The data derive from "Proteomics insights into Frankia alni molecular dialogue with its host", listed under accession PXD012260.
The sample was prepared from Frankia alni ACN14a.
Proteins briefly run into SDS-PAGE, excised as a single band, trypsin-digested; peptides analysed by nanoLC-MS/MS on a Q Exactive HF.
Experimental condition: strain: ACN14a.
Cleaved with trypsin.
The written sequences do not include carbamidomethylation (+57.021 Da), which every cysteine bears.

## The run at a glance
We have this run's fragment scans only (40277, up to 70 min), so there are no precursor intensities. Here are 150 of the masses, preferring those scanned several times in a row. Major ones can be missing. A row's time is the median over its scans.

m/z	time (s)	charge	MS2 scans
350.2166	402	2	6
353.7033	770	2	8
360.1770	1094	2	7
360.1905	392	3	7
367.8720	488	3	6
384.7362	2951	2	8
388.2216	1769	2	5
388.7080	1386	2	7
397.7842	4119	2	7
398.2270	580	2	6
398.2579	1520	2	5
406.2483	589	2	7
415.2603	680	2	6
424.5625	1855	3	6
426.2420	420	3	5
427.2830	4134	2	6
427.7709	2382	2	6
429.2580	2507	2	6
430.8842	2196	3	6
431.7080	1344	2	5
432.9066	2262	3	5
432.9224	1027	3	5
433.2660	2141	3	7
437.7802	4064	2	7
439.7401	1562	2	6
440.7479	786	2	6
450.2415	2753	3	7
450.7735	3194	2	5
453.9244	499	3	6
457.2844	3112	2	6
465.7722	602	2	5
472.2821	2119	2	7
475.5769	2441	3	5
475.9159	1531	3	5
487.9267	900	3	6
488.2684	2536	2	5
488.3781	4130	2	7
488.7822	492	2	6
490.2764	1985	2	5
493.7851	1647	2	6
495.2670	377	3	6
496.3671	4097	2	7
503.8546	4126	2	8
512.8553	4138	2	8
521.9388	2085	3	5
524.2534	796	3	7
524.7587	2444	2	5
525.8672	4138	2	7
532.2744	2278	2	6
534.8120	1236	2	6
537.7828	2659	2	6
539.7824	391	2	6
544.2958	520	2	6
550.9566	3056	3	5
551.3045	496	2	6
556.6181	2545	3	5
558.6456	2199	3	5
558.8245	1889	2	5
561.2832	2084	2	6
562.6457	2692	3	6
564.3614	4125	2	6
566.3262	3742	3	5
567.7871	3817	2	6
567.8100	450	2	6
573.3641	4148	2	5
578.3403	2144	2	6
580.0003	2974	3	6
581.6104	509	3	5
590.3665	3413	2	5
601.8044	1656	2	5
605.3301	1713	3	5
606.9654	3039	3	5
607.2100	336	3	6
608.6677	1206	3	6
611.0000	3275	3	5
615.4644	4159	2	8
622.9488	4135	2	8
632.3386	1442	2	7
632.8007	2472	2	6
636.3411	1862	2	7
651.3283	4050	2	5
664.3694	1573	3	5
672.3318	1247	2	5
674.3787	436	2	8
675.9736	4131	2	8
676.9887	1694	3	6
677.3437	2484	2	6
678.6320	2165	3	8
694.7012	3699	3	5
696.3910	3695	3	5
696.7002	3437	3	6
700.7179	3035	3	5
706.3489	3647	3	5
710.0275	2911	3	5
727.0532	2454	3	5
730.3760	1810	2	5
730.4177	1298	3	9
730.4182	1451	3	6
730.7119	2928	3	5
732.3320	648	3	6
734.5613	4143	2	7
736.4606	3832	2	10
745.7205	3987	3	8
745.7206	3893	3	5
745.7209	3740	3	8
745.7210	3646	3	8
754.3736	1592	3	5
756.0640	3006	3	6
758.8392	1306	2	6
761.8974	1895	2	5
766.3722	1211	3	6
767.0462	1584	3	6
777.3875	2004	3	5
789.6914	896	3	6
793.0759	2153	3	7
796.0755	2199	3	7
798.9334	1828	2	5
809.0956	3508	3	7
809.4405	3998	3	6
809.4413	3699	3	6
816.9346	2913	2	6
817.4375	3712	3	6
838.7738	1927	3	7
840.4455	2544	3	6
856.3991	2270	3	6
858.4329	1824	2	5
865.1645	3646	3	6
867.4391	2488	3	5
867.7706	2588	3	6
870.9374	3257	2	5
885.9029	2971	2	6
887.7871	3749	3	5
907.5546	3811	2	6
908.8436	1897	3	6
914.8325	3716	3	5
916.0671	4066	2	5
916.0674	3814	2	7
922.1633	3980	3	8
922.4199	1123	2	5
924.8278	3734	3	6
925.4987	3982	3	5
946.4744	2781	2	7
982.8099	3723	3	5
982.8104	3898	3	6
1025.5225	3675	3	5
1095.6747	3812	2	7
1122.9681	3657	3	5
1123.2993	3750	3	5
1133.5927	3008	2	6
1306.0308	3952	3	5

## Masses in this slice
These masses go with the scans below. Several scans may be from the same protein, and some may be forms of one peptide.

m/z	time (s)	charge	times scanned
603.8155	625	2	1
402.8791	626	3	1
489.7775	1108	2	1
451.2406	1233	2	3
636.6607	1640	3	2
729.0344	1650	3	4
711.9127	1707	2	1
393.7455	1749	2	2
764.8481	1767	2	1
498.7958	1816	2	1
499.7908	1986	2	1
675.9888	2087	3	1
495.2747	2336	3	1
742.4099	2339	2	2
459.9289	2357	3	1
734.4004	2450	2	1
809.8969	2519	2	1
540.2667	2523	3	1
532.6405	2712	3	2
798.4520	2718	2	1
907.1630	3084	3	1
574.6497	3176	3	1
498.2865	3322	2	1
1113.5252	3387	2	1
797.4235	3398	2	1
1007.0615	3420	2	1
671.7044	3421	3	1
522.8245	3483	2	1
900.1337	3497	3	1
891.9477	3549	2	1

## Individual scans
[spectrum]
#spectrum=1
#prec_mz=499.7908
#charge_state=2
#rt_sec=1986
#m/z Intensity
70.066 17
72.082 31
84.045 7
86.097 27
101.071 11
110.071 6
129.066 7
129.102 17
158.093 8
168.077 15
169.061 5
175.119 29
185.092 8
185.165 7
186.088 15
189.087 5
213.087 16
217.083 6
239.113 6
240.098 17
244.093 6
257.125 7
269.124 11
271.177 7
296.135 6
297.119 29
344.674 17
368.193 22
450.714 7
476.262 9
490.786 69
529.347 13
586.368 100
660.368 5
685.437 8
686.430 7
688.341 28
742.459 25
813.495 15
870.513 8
Top hit: QGAGVGGALLR 99%
From: Acetyltransferase (FRAAL4289, Q0RHU2)
Annotation:
175.119 y1
529.347 y5
586.368 y6
685.437 y7
742.459 y8
813.495 y9
870.513 y10
186.088 b2
257.125 b3
271.177 y2-17
168.077 b2-18
169.061 b2-17
239.113 b3-18
240.098 b3-17
296.135 b4-18
297.119 b4-17
101.071 a1
158.093 a2
490.786 precursor-18(2+)
129.066 GA internal
72.082 immonium V
84.045 immonium Q-17
86.097 immonium L/I

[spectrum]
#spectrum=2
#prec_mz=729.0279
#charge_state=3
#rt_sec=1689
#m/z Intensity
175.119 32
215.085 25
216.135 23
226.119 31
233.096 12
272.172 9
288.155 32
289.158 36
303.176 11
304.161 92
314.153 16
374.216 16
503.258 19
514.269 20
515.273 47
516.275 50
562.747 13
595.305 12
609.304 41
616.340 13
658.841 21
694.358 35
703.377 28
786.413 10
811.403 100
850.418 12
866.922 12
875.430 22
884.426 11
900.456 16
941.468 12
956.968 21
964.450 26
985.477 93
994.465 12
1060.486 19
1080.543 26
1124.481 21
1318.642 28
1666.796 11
Top hit: SKGYQPTTATRPFPYADER 90%
From: Acetyltransferase (FRAAL4289, Q0RHU2)
Annotation:
175.119 y1
304.161 y2
994.465 y8
811.403 y14(2+)
875.430 y15(2+)
956.968 y16(2+)
985.477 y17(2+)
216.135 b2
941.468 b17(2+)
866.922 y15-17(2+)

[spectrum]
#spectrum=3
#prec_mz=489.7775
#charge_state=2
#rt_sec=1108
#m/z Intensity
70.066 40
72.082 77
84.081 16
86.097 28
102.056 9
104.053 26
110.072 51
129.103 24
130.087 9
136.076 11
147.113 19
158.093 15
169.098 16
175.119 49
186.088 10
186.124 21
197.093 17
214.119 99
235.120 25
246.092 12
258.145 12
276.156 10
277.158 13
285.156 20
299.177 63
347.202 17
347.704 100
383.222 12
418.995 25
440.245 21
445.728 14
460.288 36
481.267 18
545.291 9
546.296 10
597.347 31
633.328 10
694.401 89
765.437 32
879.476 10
Top hit: VNAPHLTAR 99%
From: Two-component system response regulator (FRAAL1751, Q0RPX6)
Annotation:
175.119 y1
347.202 y3
460.288 y4
597.347 y5
299.177 y5(2+)
694.401 y6
347.704 y6(2+)
765.437 y7
383.222 y7(2+)
879.476 y8
440.245 y8(2+)
214.119 b2
285.156 b3
158.093 y1-17
197.093 b2-17
186.124 a2
481.267 precursor-17(2+)
169.098 AP internal
186.088 NA internal
235.120 PH internal
70.066 immonium P
72.082 immonium V
86.097 immonium L/I
110.072 immonium H

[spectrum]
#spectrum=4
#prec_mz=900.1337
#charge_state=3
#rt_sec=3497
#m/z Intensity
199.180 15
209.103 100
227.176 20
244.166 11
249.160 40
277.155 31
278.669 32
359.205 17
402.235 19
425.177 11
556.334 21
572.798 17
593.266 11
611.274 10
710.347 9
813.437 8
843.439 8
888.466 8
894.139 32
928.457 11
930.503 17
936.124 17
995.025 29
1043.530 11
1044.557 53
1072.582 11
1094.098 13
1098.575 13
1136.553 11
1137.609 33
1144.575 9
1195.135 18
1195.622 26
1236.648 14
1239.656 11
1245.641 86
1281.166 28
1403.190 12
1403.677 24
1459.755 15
Top hit: HATDSVVEAAAIVALVESAYRGEPSR 90%
From: Acetyltransferase (FRAAL4289, Q0RHU2)
Annotation:
359.205 y3
930.503 y18(2+)
995.025 y19(2+)
1044.557 y20(2+)
1094.098 y21(2+)
1137.609 y22(2+)
1245.641 y24(2+)
1281.166 y25(2+)
209.103 b2
425.177 b4
611.274 b6
710.347 b7
1236.648 y24-18(2+)
593.266 b6-18

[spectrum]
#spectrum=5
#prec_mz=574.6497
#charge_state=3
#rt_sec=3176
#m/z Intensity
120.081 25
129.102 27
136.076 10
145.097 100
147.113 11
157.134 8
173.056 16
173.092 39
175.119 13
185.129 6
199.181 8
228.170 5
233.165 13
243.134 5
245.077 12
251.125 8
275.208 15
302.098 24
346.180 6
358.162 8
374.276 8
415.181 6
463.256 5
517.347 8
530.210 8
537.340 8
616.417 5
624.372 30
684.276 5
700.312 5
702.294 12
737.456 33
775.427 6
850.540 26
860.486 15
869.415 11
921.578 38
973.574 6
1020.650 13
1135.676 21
Top hit: TAGDELDVAIISYVKK 99%
From: Cell shape-determining protein MreB (mreB, Q0RPG7)
Annotation:
147.113 y1
275.208 y2
374.276 y3
537.340 y4
624.372 y5
737.456 y6
850.540 y7
921.578 y8
1020.650 y9
1135.676 y10
775.427 y14(2+)
173.092 b2
702.294 b7
129.102 y1-18
145.097 a2
157.134 AI-28 internal
173.056 GD internal
185.129 AI internal
228.170 VK internal
243.134 EL internal
245.077 DE internal
302.098 GDE internal
358.162 DEL internal
415.181 GDEL internal
463.256 ISYV internal
136.076 immonium Y

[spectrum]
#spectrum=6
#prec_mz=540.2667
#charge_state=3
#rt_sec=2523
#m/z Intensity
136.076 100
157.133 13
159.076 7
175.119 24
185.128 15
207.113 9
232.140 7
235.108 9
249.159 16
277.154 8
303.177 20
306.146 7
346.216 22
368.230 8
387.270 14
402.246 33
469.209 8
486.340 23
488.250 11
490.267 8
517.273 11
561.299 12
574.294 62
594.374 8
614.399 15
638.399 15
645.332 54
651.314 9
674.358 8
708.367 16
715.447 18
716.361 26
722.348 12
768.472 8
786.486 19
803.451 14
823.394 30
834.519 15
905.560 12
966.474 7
Top hit: IAAYYASYAAGDVAGR 99%
From: SnoaL-like domain-containing protein (FRAAL4373, Q0RHL1)
Annotation:
175.119 y1
232.140 y2
303.177 y3
402.246 y4
517.273 y5
574.294 y6
645.332 y7
185.128 b2
722.348 b7-18
157.133 a2
159.076 AS internal
207.113 AY-28 internal
235.108 AY internal
306.146 AAY internal
469.209 AAYY internal
136.076 immonium Y
Probably mixed in: LGLRPTPVATQVVLR (3+), giving y3 387.270, y4 486.340, y5 614.399, b6 638.399, y6 715.447, y7 786.486, b8 834.519, b9 905.560

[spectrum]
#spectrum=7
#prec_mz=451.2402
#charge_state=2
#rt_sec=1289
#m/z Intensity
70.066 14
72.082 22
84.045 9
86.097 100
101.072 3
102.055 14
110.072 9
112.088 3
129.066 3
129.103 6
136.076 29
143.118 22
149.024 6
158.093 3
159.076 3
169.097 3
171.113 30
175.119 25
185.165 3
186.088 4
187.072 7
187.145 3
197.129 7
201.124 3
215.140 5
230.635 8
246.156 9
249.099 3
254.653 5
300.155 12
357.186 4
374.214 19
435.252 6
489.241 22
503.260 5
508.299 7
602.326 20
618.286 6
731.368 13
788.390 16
Top hit: LGEIDQAR 99%
From: ABC transporter ATP-binding protein (FRAAL4220, Q0RI10)
Annotation:
175.119 y1
246.156 y2
374.214 y3
489.241 y4
602.326 y5
731.368 y6
788.390 y7
171.113 b2
300.155 b3
158.093 y1-17
357.186 y3-17
143.118 a2
159.076 GE-28 internal
187.072 GE internal
84.045 immonium E-18
86.097 immonium L/I
101.072 immonium Q
102.055 immonium E
112.088 immonium R-17

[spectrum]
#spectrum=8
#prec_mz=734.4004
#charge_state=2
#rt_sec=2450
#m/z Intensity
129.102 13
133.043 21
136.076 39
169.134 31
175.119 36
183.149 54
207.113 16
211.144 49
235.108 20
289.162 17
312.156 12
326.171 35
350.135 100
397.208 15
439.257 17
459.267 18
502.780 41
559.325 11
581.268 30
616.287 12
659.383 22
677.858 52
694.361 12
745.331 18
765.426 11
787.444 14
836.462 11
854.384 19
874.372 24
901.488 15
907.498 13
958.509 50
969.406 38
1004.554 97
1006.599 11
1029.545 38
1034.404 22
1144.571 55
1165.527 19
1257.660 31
Top hit: LPLDAGNQSLGAGVR 99%
From: ABC transporter ATP-binding protein (FRAAL4220, Q0RI10)
Annotation:
175.119 y1
459.267 y5
659.383 y7
787.444 y8
901.488 y9
958.509 y10
1029.545 y11
1144.571 y12
1257.660 y13
677.858 y14(2+)
211.144 b2
439.257 b4
183.149 a2
326.171 PLD internal
397.208 PLDA internal
Probably mixed in: DRACIEECPVDCIYEGGR (3+), giving y3 289.162, y5 581.268, b5 616.287, b6 745.331, y7 854.384, b7 874.372, y8 969.406, b8 1034.404, y10 1165.527

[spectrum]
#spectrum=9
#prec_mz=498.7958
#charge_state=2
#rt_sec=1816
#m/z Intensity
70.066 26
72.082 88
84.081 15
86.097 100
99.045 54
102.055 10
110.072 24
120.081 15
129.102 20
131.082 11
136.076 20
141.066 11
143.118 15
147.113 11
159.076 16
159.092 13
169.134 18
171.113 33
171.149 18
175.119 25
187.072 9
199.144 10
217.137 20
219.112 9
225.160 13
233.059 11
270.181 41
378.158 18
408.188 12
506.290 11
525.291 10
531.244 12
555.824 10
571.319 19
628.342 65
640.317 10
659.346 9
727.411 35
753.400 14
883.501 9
Top hit: LGVVGPNGVGK 99%
From: ABC transporter ATP-binding protein (FRAAL4220, Q0RI10)
Annotation:
147.113 y1
571.319 y6
628.342 y7
727.411 y8
883.501 y10
171.113 b2
270.181 b3
129.102 y1-18
143.118 a2
171.149 VV-28 internal
199.144 VV internal
70.066 immonium P
72.082 immonium V
84.081 immonium K-17
86.097 immonium L/I

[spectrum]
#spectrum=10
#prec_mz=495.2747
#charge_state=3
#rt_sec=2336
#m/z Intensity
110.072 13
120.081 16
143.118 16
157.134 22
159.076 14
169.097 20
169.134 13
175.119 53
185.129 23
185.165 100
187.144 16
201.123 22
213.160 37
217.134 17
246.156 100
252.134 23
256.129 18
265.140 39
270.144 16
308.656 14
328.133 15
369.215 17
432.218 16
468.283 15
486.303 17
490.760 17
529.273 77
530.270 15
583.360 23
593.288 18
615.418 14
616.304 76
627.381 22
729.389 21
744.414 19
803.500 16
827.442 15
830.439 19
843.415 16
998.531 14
Top hit: LVSSVPATISPADAR 99%
From: SnoaL-like domain-containing protein (FRAAL4373, Q0RHL1)
Annotation:
175.119 y1
246.156 y2
432.218 y4
529.273 y5
265.140 y5(2+)
616.304 y6
308.656 y6(2+)
729.389 y7
830.439 y8
998.531 y10
213.160 b2
490.760 y10-18(2+)
369.215 b4-18
468.283 b5-18
185.165 a2
169.097 PA internal
201.123 IS internal
252.134 PAT-18 internal
256.129 SPA internal
270.144 PAT internal

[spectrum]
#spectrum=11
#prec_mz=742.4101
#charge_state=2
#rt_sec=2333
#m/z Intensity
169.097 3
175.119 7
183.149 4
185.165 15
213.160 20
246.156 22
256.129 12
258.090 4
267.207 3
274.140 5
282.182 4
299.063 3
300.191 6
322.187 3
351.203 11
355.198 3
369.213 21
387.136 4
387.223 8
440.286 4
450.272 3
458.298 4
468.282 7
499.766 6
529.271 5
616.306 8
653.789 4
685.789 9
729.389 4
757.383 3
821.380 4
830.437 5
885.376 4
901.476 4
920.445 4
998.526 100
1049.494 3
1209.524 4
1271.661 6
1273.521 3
Same neutral mass as scan 10, at another charge and at about the same time. The peaks in common include scan 10's b2, y1, y2, y5, y6, y7, y8 and y10.
Top hit: LVSSVPATISPADAR 99%
From: SnoaL-like domain-containing protein (FRAAL4373, Q0RHL1)
Annotation:
175.119 y1
246.156 y2
529.271 y5
616.306 y6
729.389 y7
830.437 y8
901.476 y9
998.526 y10
499.766 y10(2+)
1271.661 y13
213.160 b2
300.191 b3
387.223 b4
282.182 b3-18
369.213 b4-18
468.282 b5-18
185.165 a2
169.097 PA internal
256.129 SPA internal
274.140 VSS internal
355.198 SVPA internal

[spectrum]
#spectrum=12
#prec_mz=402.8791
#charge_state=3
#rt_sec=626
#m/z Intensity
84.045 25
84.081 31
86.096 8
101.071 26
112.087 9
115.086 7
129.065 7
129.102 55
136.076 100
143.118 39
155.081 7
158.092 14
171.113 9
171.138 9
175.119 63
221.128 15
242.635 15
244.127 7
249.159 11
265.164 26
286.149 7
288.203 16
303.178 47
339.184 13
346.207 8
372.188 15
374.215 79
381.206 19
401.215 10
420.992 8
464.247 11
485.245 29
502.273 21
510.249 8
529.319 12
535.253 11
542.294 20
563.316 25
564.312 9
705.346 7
Top hit: AVKDAGYQAGAR 99%
From: Cell shape-determining protein MreB (mreB, Q0RPG7)
Annotation:
175.119 y1
303.178 y3
374.215 y4
502.273 y5
171.113 b2
542.294 b6
158.092 y1-17
286.149 y3-17
485.245 y5-17
510.249 y10-17(2+)
143.118 a2
129.065 AG internal
244.127 KD internal
372.188 KDAG internal
84.045 immonium Q-17
84.081 immonium K-17
101.071 immonium Q
112.087 immonium R-17
136.076 immonium Y

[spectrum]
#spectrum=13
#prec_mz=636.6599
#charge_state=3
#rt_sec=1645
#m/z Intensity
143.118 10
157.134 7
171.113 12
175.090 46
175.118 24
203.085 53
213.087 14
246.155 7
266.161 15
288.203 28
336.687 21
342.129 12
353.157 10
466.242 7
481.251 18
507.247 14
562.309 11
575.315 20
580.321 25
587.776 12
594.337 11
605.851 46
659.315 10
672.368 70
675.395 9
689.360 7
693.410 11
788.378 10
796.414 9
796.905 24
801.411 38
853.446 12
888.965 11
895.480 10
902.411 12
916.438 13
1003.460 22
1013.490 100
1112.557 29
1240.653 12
Top hit: MAIGSAHKVPDEPSAEIR 99%
From: Cell shape-determining protein MreB (mreB, Q0RPG7)
Annotation:
175.118 y1
288.203 y2
575.315 y5
672.368 y6
336.687 y6(2+)
801.411 y7
916.438 y8
1013.490 y9
507.247 y9(2+)
1112.557 y10
1240.653 y11
689.360 y12(2+)
796.905 y15(2+)
853.446 y16(2+)
888.965 y17(2+)
203.085 b2
796.414 b8
895.480 b9
175.090 a2
143.118 IG-28 internal
171.113 IG internal
213.087 PD internal
266.161 HK internal
342.129 PDE internal
353.157 GSAH internal

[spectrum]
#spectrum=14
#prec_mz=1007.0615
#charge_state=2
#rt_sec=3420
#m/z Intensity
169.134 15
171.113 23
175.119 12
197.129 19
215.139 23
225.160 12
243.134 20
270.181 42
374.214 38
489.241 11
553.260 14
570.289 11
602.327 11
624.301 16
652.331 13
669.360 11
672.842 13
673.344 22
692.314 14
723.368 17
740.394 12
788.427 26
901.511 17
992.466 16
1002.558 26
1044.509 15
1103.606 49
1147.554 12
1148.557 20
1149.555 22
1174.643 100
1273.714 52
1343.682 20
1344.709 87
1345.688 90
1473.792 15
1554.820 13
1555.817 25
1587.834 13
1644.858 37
Top hit: VAVVGNEAVATTLSVIDAGAR 90%
From: SnoaL-like domain-containing protein (FRAAL4373, Q0RHL1)
Annotation:
175.119 y1
374.214 y4
489.241 y5
602.327 y6
788.427 y8
901.511 y9
1002.558 y10
1103.606 y11
1174.643 y12
1273.714 y13
1473.792 y15
1587.834 y16
1644.858 y17
171.113 b2
270.181 b3
669.360 b7
740.394 b8
652.331 b7-17
723.368 b8-17
197.129 TL-18 internal
215.139 TL internal

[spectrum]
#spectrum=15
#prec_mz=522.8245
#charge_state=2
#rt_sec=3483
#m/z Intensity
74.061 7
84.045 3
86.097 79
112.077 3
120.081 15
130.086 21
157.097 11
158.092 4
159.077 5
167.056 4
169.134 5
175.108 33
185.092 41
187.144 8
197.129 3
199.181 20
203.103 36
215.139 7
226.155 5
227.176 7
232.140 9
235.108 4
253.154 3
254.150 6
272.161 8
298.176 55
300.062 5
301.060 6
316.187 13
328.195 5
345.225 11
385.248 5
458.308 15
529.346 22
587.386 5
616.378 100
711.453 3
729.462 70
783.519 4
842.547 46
Top hit: TTLLSALLGR 99%
From: ABC transporter ATP-binding protein (FRAAL4220, Q0RI10)
Annotation:
232.140 y2
345.225 y3
458.308 y4
529.346 y5
616.378 y6
729.462 y7
842.547 y8
203.103 b2
316.187 b3
158.092 y1-17
328.195 y3-17
711.453 y7-18
185.092 b2-18
298.176 b3-18
74.061 a1
175.108 a2
159.077 SA internal
187.144 TL-28 internal
197.129 TL-18 internal
199.181 LL-28 internal
215.139 TL internal
227.176 LL internal
254.150 LSA-18 internal
272.161 LSA internal
385.248 LLSA internal
86.097 immonium L/I

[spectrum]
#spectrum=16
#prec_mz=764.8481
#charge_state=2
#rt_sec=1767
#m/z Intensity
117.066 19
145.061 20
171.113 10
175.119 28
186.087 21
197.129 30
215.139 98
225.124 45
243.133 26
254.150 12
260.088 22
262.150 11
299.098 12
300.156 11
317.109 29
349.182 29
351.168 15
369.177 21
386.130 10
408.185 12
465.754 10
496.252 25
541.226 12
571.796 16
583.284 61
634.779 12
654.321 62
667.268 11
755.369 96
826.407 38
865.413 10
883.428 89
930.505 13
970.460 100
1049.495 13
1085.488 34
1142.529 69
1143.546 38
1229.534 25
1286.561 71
Top hit: ELGSGDSGATASFSSR 99%
From: Permease component of branched-chain amino acid transport system (FRAAL1485, Q0RQN2)
Annotation:
175.119 y1
262.150 y2
349.182 y3
496.252 y4
583.284 y5
654.321 y6
755.369 y7
826.407 y8
883.428 y9
970.460 y10
1085.488 y11
1229.534 y13
1286.561 y14
243.133 b2
300.156 b3
865.413 y9-18
634.779 y14-18(2+)
225.124 b2-18
369.177 b4-18
541.226 b6-18
215.139 a2
117.066 GS-28 internal
145.061 GS internal
171.113 LG internal
260.088 SGD internal
317.109 GSGD internal

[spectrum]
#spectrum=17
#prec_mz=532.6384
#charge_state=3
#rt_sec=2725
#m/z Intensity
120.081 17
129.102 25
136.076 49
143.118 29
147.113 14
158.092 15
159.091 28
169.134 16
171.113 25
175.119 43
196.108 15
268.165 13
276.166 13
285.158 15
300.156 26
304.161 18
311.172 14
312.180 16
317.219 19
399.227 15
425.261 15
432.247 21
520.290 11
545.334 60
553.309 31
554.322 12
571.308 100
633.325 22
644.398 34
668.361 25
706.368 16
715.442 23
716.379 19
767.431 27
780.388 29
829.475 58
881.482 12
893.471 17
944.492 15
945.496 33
Top hit: KAIEEPVNAVIDAVK 99%
From: Cell shape-determining protein MreB (mreB, Q0RPG7)
Annotation:
147.113 y1
317.219 y3
432.247 y4
545.334 y5
644.398 y6
715.442 y7
829.475 y8
571.308 b5
668.361 b6
767.431 b7
881.482 b8
129.102 y1-18
553.309 b5-18
143.118 AV-28 internal
171.113 AV internal
285.158 VNA internal
300.156 IDA internal
311.172 PVN internal
399.227 AVID internal

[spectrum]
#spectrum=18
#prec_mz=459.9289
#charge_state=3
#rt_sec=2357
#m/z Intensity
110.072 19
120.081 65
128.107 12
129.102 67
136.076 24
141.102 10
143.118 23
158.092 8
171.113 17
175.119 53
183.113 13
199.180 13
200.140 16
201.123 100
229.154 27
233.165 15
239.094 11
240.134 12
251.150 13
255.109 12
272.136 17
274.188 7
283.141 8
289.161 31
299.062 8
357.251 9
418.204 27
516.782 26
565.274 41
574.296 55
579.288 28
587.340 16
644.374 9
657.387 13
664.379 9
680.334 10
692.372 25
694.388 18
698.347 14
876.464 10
Top hit: LHVDGGLVTEKPL 90%
From: ABC transporter ATP-binding protein (FRAAL4220, Q0RI10)
Annotation:
229.154 y2
357.251 y3
587.340 y5
251.150 b2
579.288 b6
692.372 b7
664.379 a7
110.072 immonium H

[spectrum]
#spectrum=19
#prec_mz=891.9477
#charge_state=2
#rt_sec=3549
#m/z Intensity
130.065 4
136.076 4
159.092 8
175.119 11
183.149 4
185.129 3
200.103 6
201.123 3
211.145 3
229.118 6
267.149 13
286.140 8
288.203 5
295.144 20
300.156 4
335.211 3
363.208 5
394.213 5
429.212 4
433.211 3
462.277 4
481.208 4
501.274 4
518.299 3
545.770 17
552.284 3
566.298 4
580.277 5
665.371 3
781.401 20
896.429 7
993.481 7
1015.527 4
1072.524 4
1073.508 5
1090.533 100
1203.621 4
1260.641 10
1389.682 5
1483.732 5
Top hit: FFVEGIPPDWSVSFR 99%
From: SnoaL-like domain-containing protein (FRAAL4373, Q0RHL1)
Annotation:
175.119 y1
781.401 y6
896.429 y7
993.481 y8
1090.533 y9
545.770 y9(2+)
1203.621 y10
1260.641 y11
1389.682 y12
295.144 b2
394.213 b3
580.277 b5
1072.524 y9-18
1073.508 y9-17
267.149 a2
552.284 a5
183.149 IP-28 internal
201.123 VE-28 internal
211.145 IP internal
229.118 VE internal
286.140 VEG internal
300.156 EGI internal
433.211 FVEG internal
159.092 immonium W

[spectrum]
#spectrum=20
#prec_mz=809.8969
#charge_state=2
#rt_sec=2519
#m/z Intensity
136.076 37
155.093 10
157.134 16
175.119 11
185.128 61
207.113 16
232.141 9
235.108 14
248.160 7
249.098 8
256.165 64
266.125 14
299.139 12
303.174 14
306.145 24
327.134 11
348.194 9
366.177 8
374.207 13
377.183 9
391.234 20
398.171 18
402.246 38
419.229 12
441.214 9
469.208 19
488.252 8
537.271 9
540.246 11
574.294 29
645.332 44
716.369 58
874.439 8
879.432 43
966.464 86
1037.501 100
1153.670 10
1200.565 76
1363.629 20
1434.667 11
Same neutral mass as scan 6, in a different charge state and at about the same time. Recurring here: scan 6's b2, y1, y2, y3, y4, y6 and y7.
Top hit: IAAYYASYAAGDVAGR 99%
From: SnoaL-like domain-containing protein (FRAAL4373, Q0RHL1)
Annotation:
175.119 y1
232.141 y2
303.174 y3
402.246 y4
574.294 y6
645.332 y7
716.369 y8
879.432 y9
966.464 y10
1037.501 y11
1200.565 y12
1363.629 y13
1434.667 y14
185.128 b2
256.165 b3
419.229 b4
157.134 a2
391.234 a4
207.113 AY-28 internal
235.108 AY internal
299.139 YY-28 internal
306.145 AAY internal
327.134 YY internal
398.171 AYY internal
469.208 AAYY internal
136.076 immonium Y

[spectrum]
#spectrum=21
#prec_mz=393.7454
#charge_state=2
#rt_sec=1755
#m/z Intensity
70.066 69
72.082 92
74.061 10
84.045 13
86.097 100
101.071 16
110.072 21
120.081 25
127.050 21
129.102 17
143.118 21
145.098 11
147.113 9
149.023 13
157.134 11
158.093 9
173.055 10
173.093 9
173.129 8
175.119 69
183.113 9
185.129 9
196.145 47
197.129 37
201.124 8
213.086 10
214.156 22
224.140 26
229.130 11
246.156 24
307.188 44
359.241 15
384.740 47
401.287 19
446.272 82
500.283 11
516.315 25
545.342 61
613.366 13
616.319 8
Top hit: QLVSIAR 99%
From: ABC transporter ATP-binding protein (FRAAL3529, Q0RJY8)
Annotation:
175.119 y1
246.156 y2
359.241 y3
446.272 y4
545.342 y5
158.093 y1-17
229.130 y2-17
224.140 b2-18
101.071 a1
214.156 a2
384.740 precursor-18(2+)
157.134 IA-28 internal
173.129 SI-28 internal
183.113 SI-18 internal
185.129 IA internal
201.124 SI internal
72.082 immonium V
84.045 immonium Q-17
86.097 immonium L/I

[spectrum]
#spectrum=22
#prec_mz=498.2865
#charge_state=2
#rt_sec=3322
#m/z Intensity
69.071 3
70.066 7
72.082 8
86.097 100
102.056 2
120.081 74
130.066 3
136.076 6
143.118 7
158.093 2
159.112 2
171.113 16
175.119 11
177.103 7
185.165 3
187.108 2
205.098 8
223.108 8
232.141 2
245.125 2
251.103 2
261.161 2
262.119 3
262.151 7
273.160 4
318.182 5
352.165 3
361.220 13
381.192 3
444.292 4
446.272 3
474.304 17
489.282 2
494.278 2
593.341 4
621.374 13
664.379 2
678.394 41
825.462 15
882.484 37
Top hit: IGFGFLVSR 99%
From: MutT-family protein (FRAAL2463, Q0RMY4)
Annotation:
175.119 y1
262.151 y2
361.220 y3
474.304 y4
621.374 y5
678.394 y6
825.462 y7
882.484 y8
171.113 b2
318.182 b3
158.093 y1-17
245.125 y2-17
143.118 a2
489.282 precursor-18(2+)
159.112 VS-28 internal
177.103 GF-28 internal
187.108 VS internal
205.098 GF internal
261.161 FL internal
262.119 GFG internal
352.165 FGF internal
72.082 immonium V
86.097 immonium L/I
120.081 immonium F

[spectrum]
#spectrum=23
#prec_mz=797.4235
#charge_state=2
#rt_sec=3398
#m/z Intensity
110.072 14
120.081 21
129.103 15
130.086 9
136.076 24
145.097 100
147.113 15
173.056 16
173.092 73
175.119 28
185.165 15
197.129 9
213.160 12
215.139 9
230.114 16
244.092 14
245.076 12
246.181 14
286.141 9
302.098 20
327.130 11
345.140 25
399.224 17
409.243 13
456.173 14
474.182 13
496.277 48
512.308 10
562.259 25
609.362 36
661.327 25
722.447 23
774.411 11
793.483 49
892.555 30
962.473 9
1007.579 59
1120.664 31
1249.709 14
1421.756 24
Compared with scan 5, the neutral mass is about 128.09 Da lighter. Recurring here: scan 5's b2 and y1. Moved by the same mass: scan 5's y3 to 246.181 (y2 here), y4 to 409.243 (y3 here), y5 to 496.277 (y4 here), y6 to 609.362 (y5 here), y7 to 722.447 (y6 here).
Top hit: TAGDELDVAIISYVK 99%
From: Cell shape-determining protein MreB (mreB, Q0RPG7)
Annotation:
147.113 y1
246.181 y2
409.243 y3
496.277 y4
609.362 y5
722.447 y6
793.483 y7
892.555 y8
1007.579 y9
1120.664 y10
1249.709 y11
1421.756 y13
173.092 b2
230.114 b3
345.140 b4
474.182 b5
129.103 y1-18
130.086 y1-17
327.130 b4-18
456.173 b5-18
145.097 a2
173.056 GD internal
244.092 AGD internal
245.076 DE internal
286.141 DVA internal
302.098 GDE internal
399.224 LDVA internal
136.076 immonium Y

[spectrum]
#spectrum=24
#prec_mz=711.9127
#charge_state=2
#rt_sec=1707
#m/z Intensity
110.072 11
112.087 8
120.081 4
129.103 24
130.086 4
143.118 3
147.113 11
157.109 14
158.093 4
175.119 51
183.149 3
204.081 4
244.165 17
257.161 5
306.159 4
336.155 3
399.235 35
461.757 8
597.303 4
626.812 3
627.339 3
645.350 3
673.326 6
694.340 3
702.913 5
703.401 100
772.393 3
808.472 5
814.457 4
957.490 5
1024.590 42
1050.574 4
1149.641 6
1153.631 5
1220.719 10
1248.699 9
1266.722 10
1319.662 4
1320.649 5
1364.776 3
Top hit: RIEPLAQGGAGVVR 99%
From: Acetyltransferase (FRAAL4289, Q0RHU2)
Annotation:
175.119 y1
814.457 y9
1024.590 y11
1153.631 y12
1266.722 y13
399.235 b3
808.472 b7
461.757 b9(2+)
1050.574 b11
1149.641 b12
1248.699 b13
157.109 y1-18
158.093 y1-17
257.161 y2-17
1220.719 a13
702.913 precursor-18(2+)
703.401 precursor-17(2+)
112.087 immonium R-17

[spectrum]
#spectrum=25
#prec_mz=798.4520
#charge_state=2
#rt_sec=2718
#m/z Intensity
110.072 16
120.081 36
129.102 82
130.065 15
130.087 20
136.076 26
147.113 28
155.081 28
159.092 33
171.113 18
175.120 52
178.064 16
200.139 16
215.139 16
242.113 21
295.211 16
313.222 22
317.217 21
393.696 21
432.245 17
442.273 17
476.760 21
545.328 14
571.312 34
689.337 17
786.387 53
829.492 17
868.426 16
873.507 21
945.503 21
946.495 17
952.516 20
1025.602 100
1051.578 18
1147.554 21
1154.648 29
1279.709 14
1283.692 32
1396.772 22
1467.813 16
The same neutral mass as scan 17, at another charge and at about the same time. The peaks in common include scan 17's b5, y1, y3, y4, y5 and y8.
Top hit: KAIEEPVNAVIDAVK 99%
From: Cell shape-determining protein MreB (mreB, Q0RPG7)
Annotation:
147.113 y1
317.217 y3
432.245 y4
545.328 y5
829.492 y8
1025.602 y10
1154.648 y11
1283.692 y12
1396.772 y13
1467.813 y14
200.139 b2
313.222 b3
442.273 b4
571.312 b5
952.516 b9
476.760 b9(2+)
1051.578 b10
1279.709 b12
129.102 y1-18
130.087 y1-17
295.211 b3-18
171.113 AV internal

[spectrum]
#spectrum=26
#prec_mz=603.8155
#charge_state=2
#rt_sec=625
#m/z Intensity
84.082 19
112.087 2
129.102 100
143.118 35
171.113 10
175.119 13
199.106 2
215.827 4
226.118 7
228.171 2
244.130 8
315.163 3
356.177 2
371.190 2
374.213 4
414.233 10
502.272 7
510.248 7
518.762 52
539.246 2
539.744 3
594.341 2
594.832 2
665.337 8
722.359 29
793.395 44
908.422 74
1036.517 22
Same neutral mass as scan 12, in a different charge state and at about the same time. Recurring here: that scan's b2, y1, y4 and y5.
Top hit: AVKDAGYQAGAR 99%
From: Cell shape-determining protein MreB (mreB, Q0RPG7)
Annotation:
175.119 y1
374.213 y4
502.272 y5
665.337 y6
722.359 y7
793.395 y8
908.422 y9
1036.517 y10
518.762 y10(2+)
171.113 b2
414.233 b4
510.248 y10-17(2+)
143.118 a2
228.171 VK internal
244.130 KD internal
315.163 KDA internal
84.082 immonium K-17
112.087 immonium R-17

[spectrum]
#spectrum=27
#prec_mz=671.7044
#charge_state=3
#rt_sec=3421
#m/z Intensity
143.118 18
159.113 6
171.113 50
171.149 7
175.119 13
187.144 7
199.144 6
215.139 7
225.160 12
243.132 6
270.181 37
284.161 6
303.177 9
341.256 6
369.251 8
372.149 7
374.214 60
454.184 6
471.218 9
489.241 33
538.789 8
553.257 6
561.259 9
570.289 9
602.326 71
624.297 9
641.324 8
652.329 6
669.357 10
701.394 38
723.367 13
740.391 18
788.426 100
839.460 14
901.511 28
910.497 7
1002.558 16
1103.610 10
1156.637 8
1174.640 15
The same neutral mass as scan 14, at another charge and at about the same time. Shared peaks include scan 14's y4, y5, y6, y8, y9, y10, y11 and y12.
Top hit: VAVVGNEAVATTLSVIDAGAR 99%
From: SnoaL-like domain-containing protein (FRAAL4373, Q0RHL1)
Annotation:
175.119 y1
303.177 y3
374.214 y4
489.241 y5
602.326 y6
701.394 y7
788.426 y8
901.511 y9
1002.558 y10
1103.610 y11
1174.640 y12
171.113 b2
270.181 b3
369.251 b4
669.357 b7
740.391 b8
839.460 b9
910.497 b10
1156.637 y12-18
652.329 b7-17
723.367 b8-17
143.118 a2
341.256 a4
171.149 VV-28 internal
187.144 TL-28 internal
199.144 VV internal
215.139 TL internal
372.149 GNEA internal

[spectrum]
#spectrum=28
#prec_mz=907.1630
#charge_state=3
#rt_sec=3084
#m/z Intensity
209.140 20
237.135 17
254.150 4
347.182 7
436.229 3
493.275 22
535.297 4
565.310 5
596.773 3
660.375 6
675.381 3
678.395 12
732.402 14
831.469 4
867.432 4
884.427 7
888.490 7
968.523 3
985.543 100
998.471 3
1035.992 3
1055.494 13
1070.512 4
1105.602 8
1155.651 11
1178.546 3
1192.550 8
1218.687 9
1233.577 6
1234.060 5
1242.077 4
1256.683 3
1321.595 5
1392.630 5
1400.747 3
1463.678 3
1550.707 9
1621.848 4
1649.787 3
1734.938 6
Top hit: ISAVGHLPATTGITGSTGIPGVGSTLGAAR 90%
From: Permease component of branched-chain amino acid transport system (FRAAL1485, Q0RQN2)
Annotation:
675.381 y7
732.402 y8
831.469 y9
888.490 y10
985.543 y11
493.275 y11(2+)
1155.651 y13
1400.747 y16
565.310 b6
678.395 b7
1105.602 b12
1218.687 b13
660.375 b14(2+)
1621.848 b18
1734.938 b19
968.523 y11-17
254.150 b3-18
Probably mixed in: HVQAVDAYWVSAAEHGMNASTFTAR (3+), giving b2 237.135, b4 436.229, b5 535.297, y8 867.432, b8 884.427, y9 998.471, y10 1055.494, b9 1070.512, y11 1192.550, y12 1321.595, y13 1392.630, y14 1463.678, y15 1550.707

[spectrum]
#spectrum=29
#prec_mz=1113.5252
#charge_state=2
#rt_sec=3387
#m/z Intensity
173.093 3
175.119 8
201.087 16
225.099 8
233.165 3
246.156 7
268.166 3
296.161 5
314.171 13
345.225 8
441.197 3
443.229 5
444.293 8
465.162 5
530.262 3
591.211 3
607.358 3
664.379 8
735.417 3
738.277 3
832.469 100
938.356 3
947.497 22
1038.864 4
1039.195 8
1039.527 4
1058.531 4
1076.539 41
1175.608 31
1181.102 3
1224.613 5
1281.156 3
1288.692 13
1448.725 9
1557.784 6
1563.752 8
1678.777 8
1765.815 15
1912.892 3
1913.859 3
Top hit: EALFSDDCLVEDPAGYVVAR 99%
From: SnoaL-like domain-containing protein (FRAAL4373, Q0RHL1)
Annotation:
175.119 y1
246.156 y2
345.225 y3
444.293 y4
607.358 y5
664.379 y6
735.417 y7
832.469 y8
947.497 y9
1076.539 y10
1175.608 y11
1288.692 y12
1448.725 y13
1563.752 y14
1678.777 y15
1765.815 y16
1912.892 y17
201.087 b2
314.171 b3
938.356 b8
1058.531 y10-18
296.161 b3-18
443.229 b4-18
530.262 b5-18
173.093 a2
441.197 VEDP internal
465.162 FSDD internal

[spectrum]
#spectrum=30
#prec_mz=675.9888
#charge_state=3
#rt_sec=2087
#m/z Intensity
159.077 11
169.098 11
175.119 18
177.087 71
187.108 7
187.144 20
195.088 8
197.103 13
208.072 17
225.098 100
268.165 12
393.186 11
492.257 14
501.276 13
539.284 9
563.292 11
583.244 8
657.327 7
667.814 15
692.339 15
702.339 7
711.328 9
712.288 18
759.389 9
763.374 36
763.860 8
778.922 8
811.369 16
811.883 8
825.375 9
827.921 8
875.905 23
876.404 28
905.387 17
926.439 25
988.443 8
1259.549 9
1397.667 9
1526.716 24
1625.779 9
Top hit: SHPAVAEAYLGSTHAEEVSA 99%
From: ABC transporter ATP-binding protein (FRAAL3529, Q0RJY8)
Annotation:
177.087 y2
667.814 y13(2+)
225.098 b2
393.186 b4
492.257 b5
563.292 b6
692.339 b7
763.374 b8
926.439 b9
875.905 b17(2+)
159.077 y2-18
825.375 y8-18
702.339 b14-18(2+)
197.103 a2
169.098 PA internal
187.108 VS internal
268.165 PAV internal
539.284 PAVAEA internal
876.404 b17(2+) 13C

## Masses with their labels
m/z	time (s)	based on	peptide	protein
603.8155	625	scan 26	AVKDAGYQAGAR	mreB
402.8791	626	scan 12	AVKDAGYQAGAR	mreB
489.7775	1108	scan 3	VNAPHLTAR	Two-component system response regulator (Q0RPX6)
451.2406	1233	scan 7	LGEIDQAR	ABC transporter ATP-binding protein (Q0RI10)
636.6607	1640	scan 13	MAIGSAHKVPDEPSAEIR	mreB
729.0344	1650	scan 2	SKGYQPTTATRPFPYADER	Acetyltransferase (Q0RHU2)
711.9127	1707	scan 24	RIEPLAQGGAGVVR	Acetyltransferase (Q0RHU2)
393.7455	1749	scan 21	QLVSIAR	ABC transporter ATP-binding protein (Q0RJY8)
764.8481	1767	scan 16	ELGSGDSGATASFSSR	Permease component of branched-chain amino acid transport system (Q0RQN2)
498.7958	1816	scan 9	LGVVGPNGVGK	ABC transporter ATP-binding protein (Q0RI10)
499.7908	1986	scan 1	QGAGVGGALLR	Acetyltransferase (Q0RHU2)
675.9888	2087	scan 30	SHPAVAEAYLGSTHAEEVSA	ABC transporter ATP-binding protein (Q0RJY8)
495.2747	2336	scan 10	LVSSVPATISPADAR	SnoaL-like domain-containing protein (Q0RHL1)
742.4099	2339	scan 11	LVSSVPATISPADAR	SnoaL-like domain-containing protein (Q0RHL1)
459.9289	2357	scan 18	LHVDGGLVTEKPL	ABC transporter ATP-binding protein (Q0RI10)
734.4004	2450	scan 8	LPLDAGNQSLGAGVR	ABC transporter ATP-binding protein (Q0RI10)
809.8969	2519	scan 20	IAAYYASYAAGDVAGR	SnoaL-like domain-containing protein (Q0RHL1)
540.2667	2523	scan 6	IAAYYASYAAGDVAGR	SnoaL-like domain-containing protein (Q0RHL1)
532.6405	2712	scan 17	KAIEEPVNAVIDAVK	mreB
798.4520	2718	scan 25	KAIEEPVNAVIDAVK	mreB
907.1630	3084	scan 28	ISAVGHLPATTGITGSTGIPGVGSTLGAAR	Permease component of branched-chain amino acid transport system (Q0RQN2)
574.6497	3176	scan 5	TAGDELDVAIISYVKK	mreB
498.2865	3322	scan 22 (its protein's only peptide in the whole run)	IGFGFLVSR	MutT-family protein (Q0RMY4) (rests on one peptide)
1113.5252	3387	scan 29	EALFSDDCLVEDPAGYVVAR	SnoaL-like domain-containing protein (Q0RHL1)
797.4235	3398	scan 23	TAGDELDVAIISYVK	mreB
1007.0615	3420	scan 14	VAVVGNEAVATTLSVIDAGAR	SnoaL-like domain-containing protein (Q0RHL1)
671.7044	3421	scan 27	VAVVGNEAVATTLSVIDAGAR	SnoaL-like domain-containing protein (Q0RHL1)
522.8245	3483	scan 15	TTLLSALLGR	ABC transporter ATP-binding protein (Q0RI10)
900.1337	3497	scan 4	HATDSVVEAAAIVALVESAYRGEPSR	Acetyltransferase (Q0RHU2)
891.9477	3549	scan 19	FFVEGIPPDWSVSFR	SnoaL-like domain-containing protein (Q0RHL1)

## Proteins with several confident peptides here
- Scans 1, 2, 4 and 24: 4 peptides of Acetyltransferase (FRAAL4289, Q0RHU2). These scans cover residues 5-30, 80-93, 130-140 and 172-190 of its 209 residues.
- Scans 5, 12, 13, 17, 23, 25 and 26: 5 peptides of Cell shape-determining protein MreB (mreB, Q0RPG7). These scans cover residues 108-119, 172-187, 203-220 and 241-255 of its 332 residues.
- Scans 6, 10, 11, 14, 19, 20, 27 and 29: 5 peptides of SnoaL-like domain-containing protein (FRAAL4373, Q0RHL1). These scans cover residues 14-28, 31-66, 74-88 and 92-112 of its 159 residues.
- Scans 7, 8, 9, 15 and 18: 5 peptides of ABC transporter ATP-binding protein (FRAAL4220, Q0RI10). These scans cover residues 33-43, 390-422 and 535-547 of its 547 residues.
- Scans 16 and 28: 2 peptides of Permease component of branched-chain amino acid transport system (FRAAL1485, Q0RQN2). These scans cover residues 295-310 and 649-678 of its 763 residues.
- Scans 21 and 30: 2 peptides of ABC transporter ATP-binding protein (FRAAL3529, Q0RJY8). These scans cover residues 829-835 and 911-930 of its 930 residues.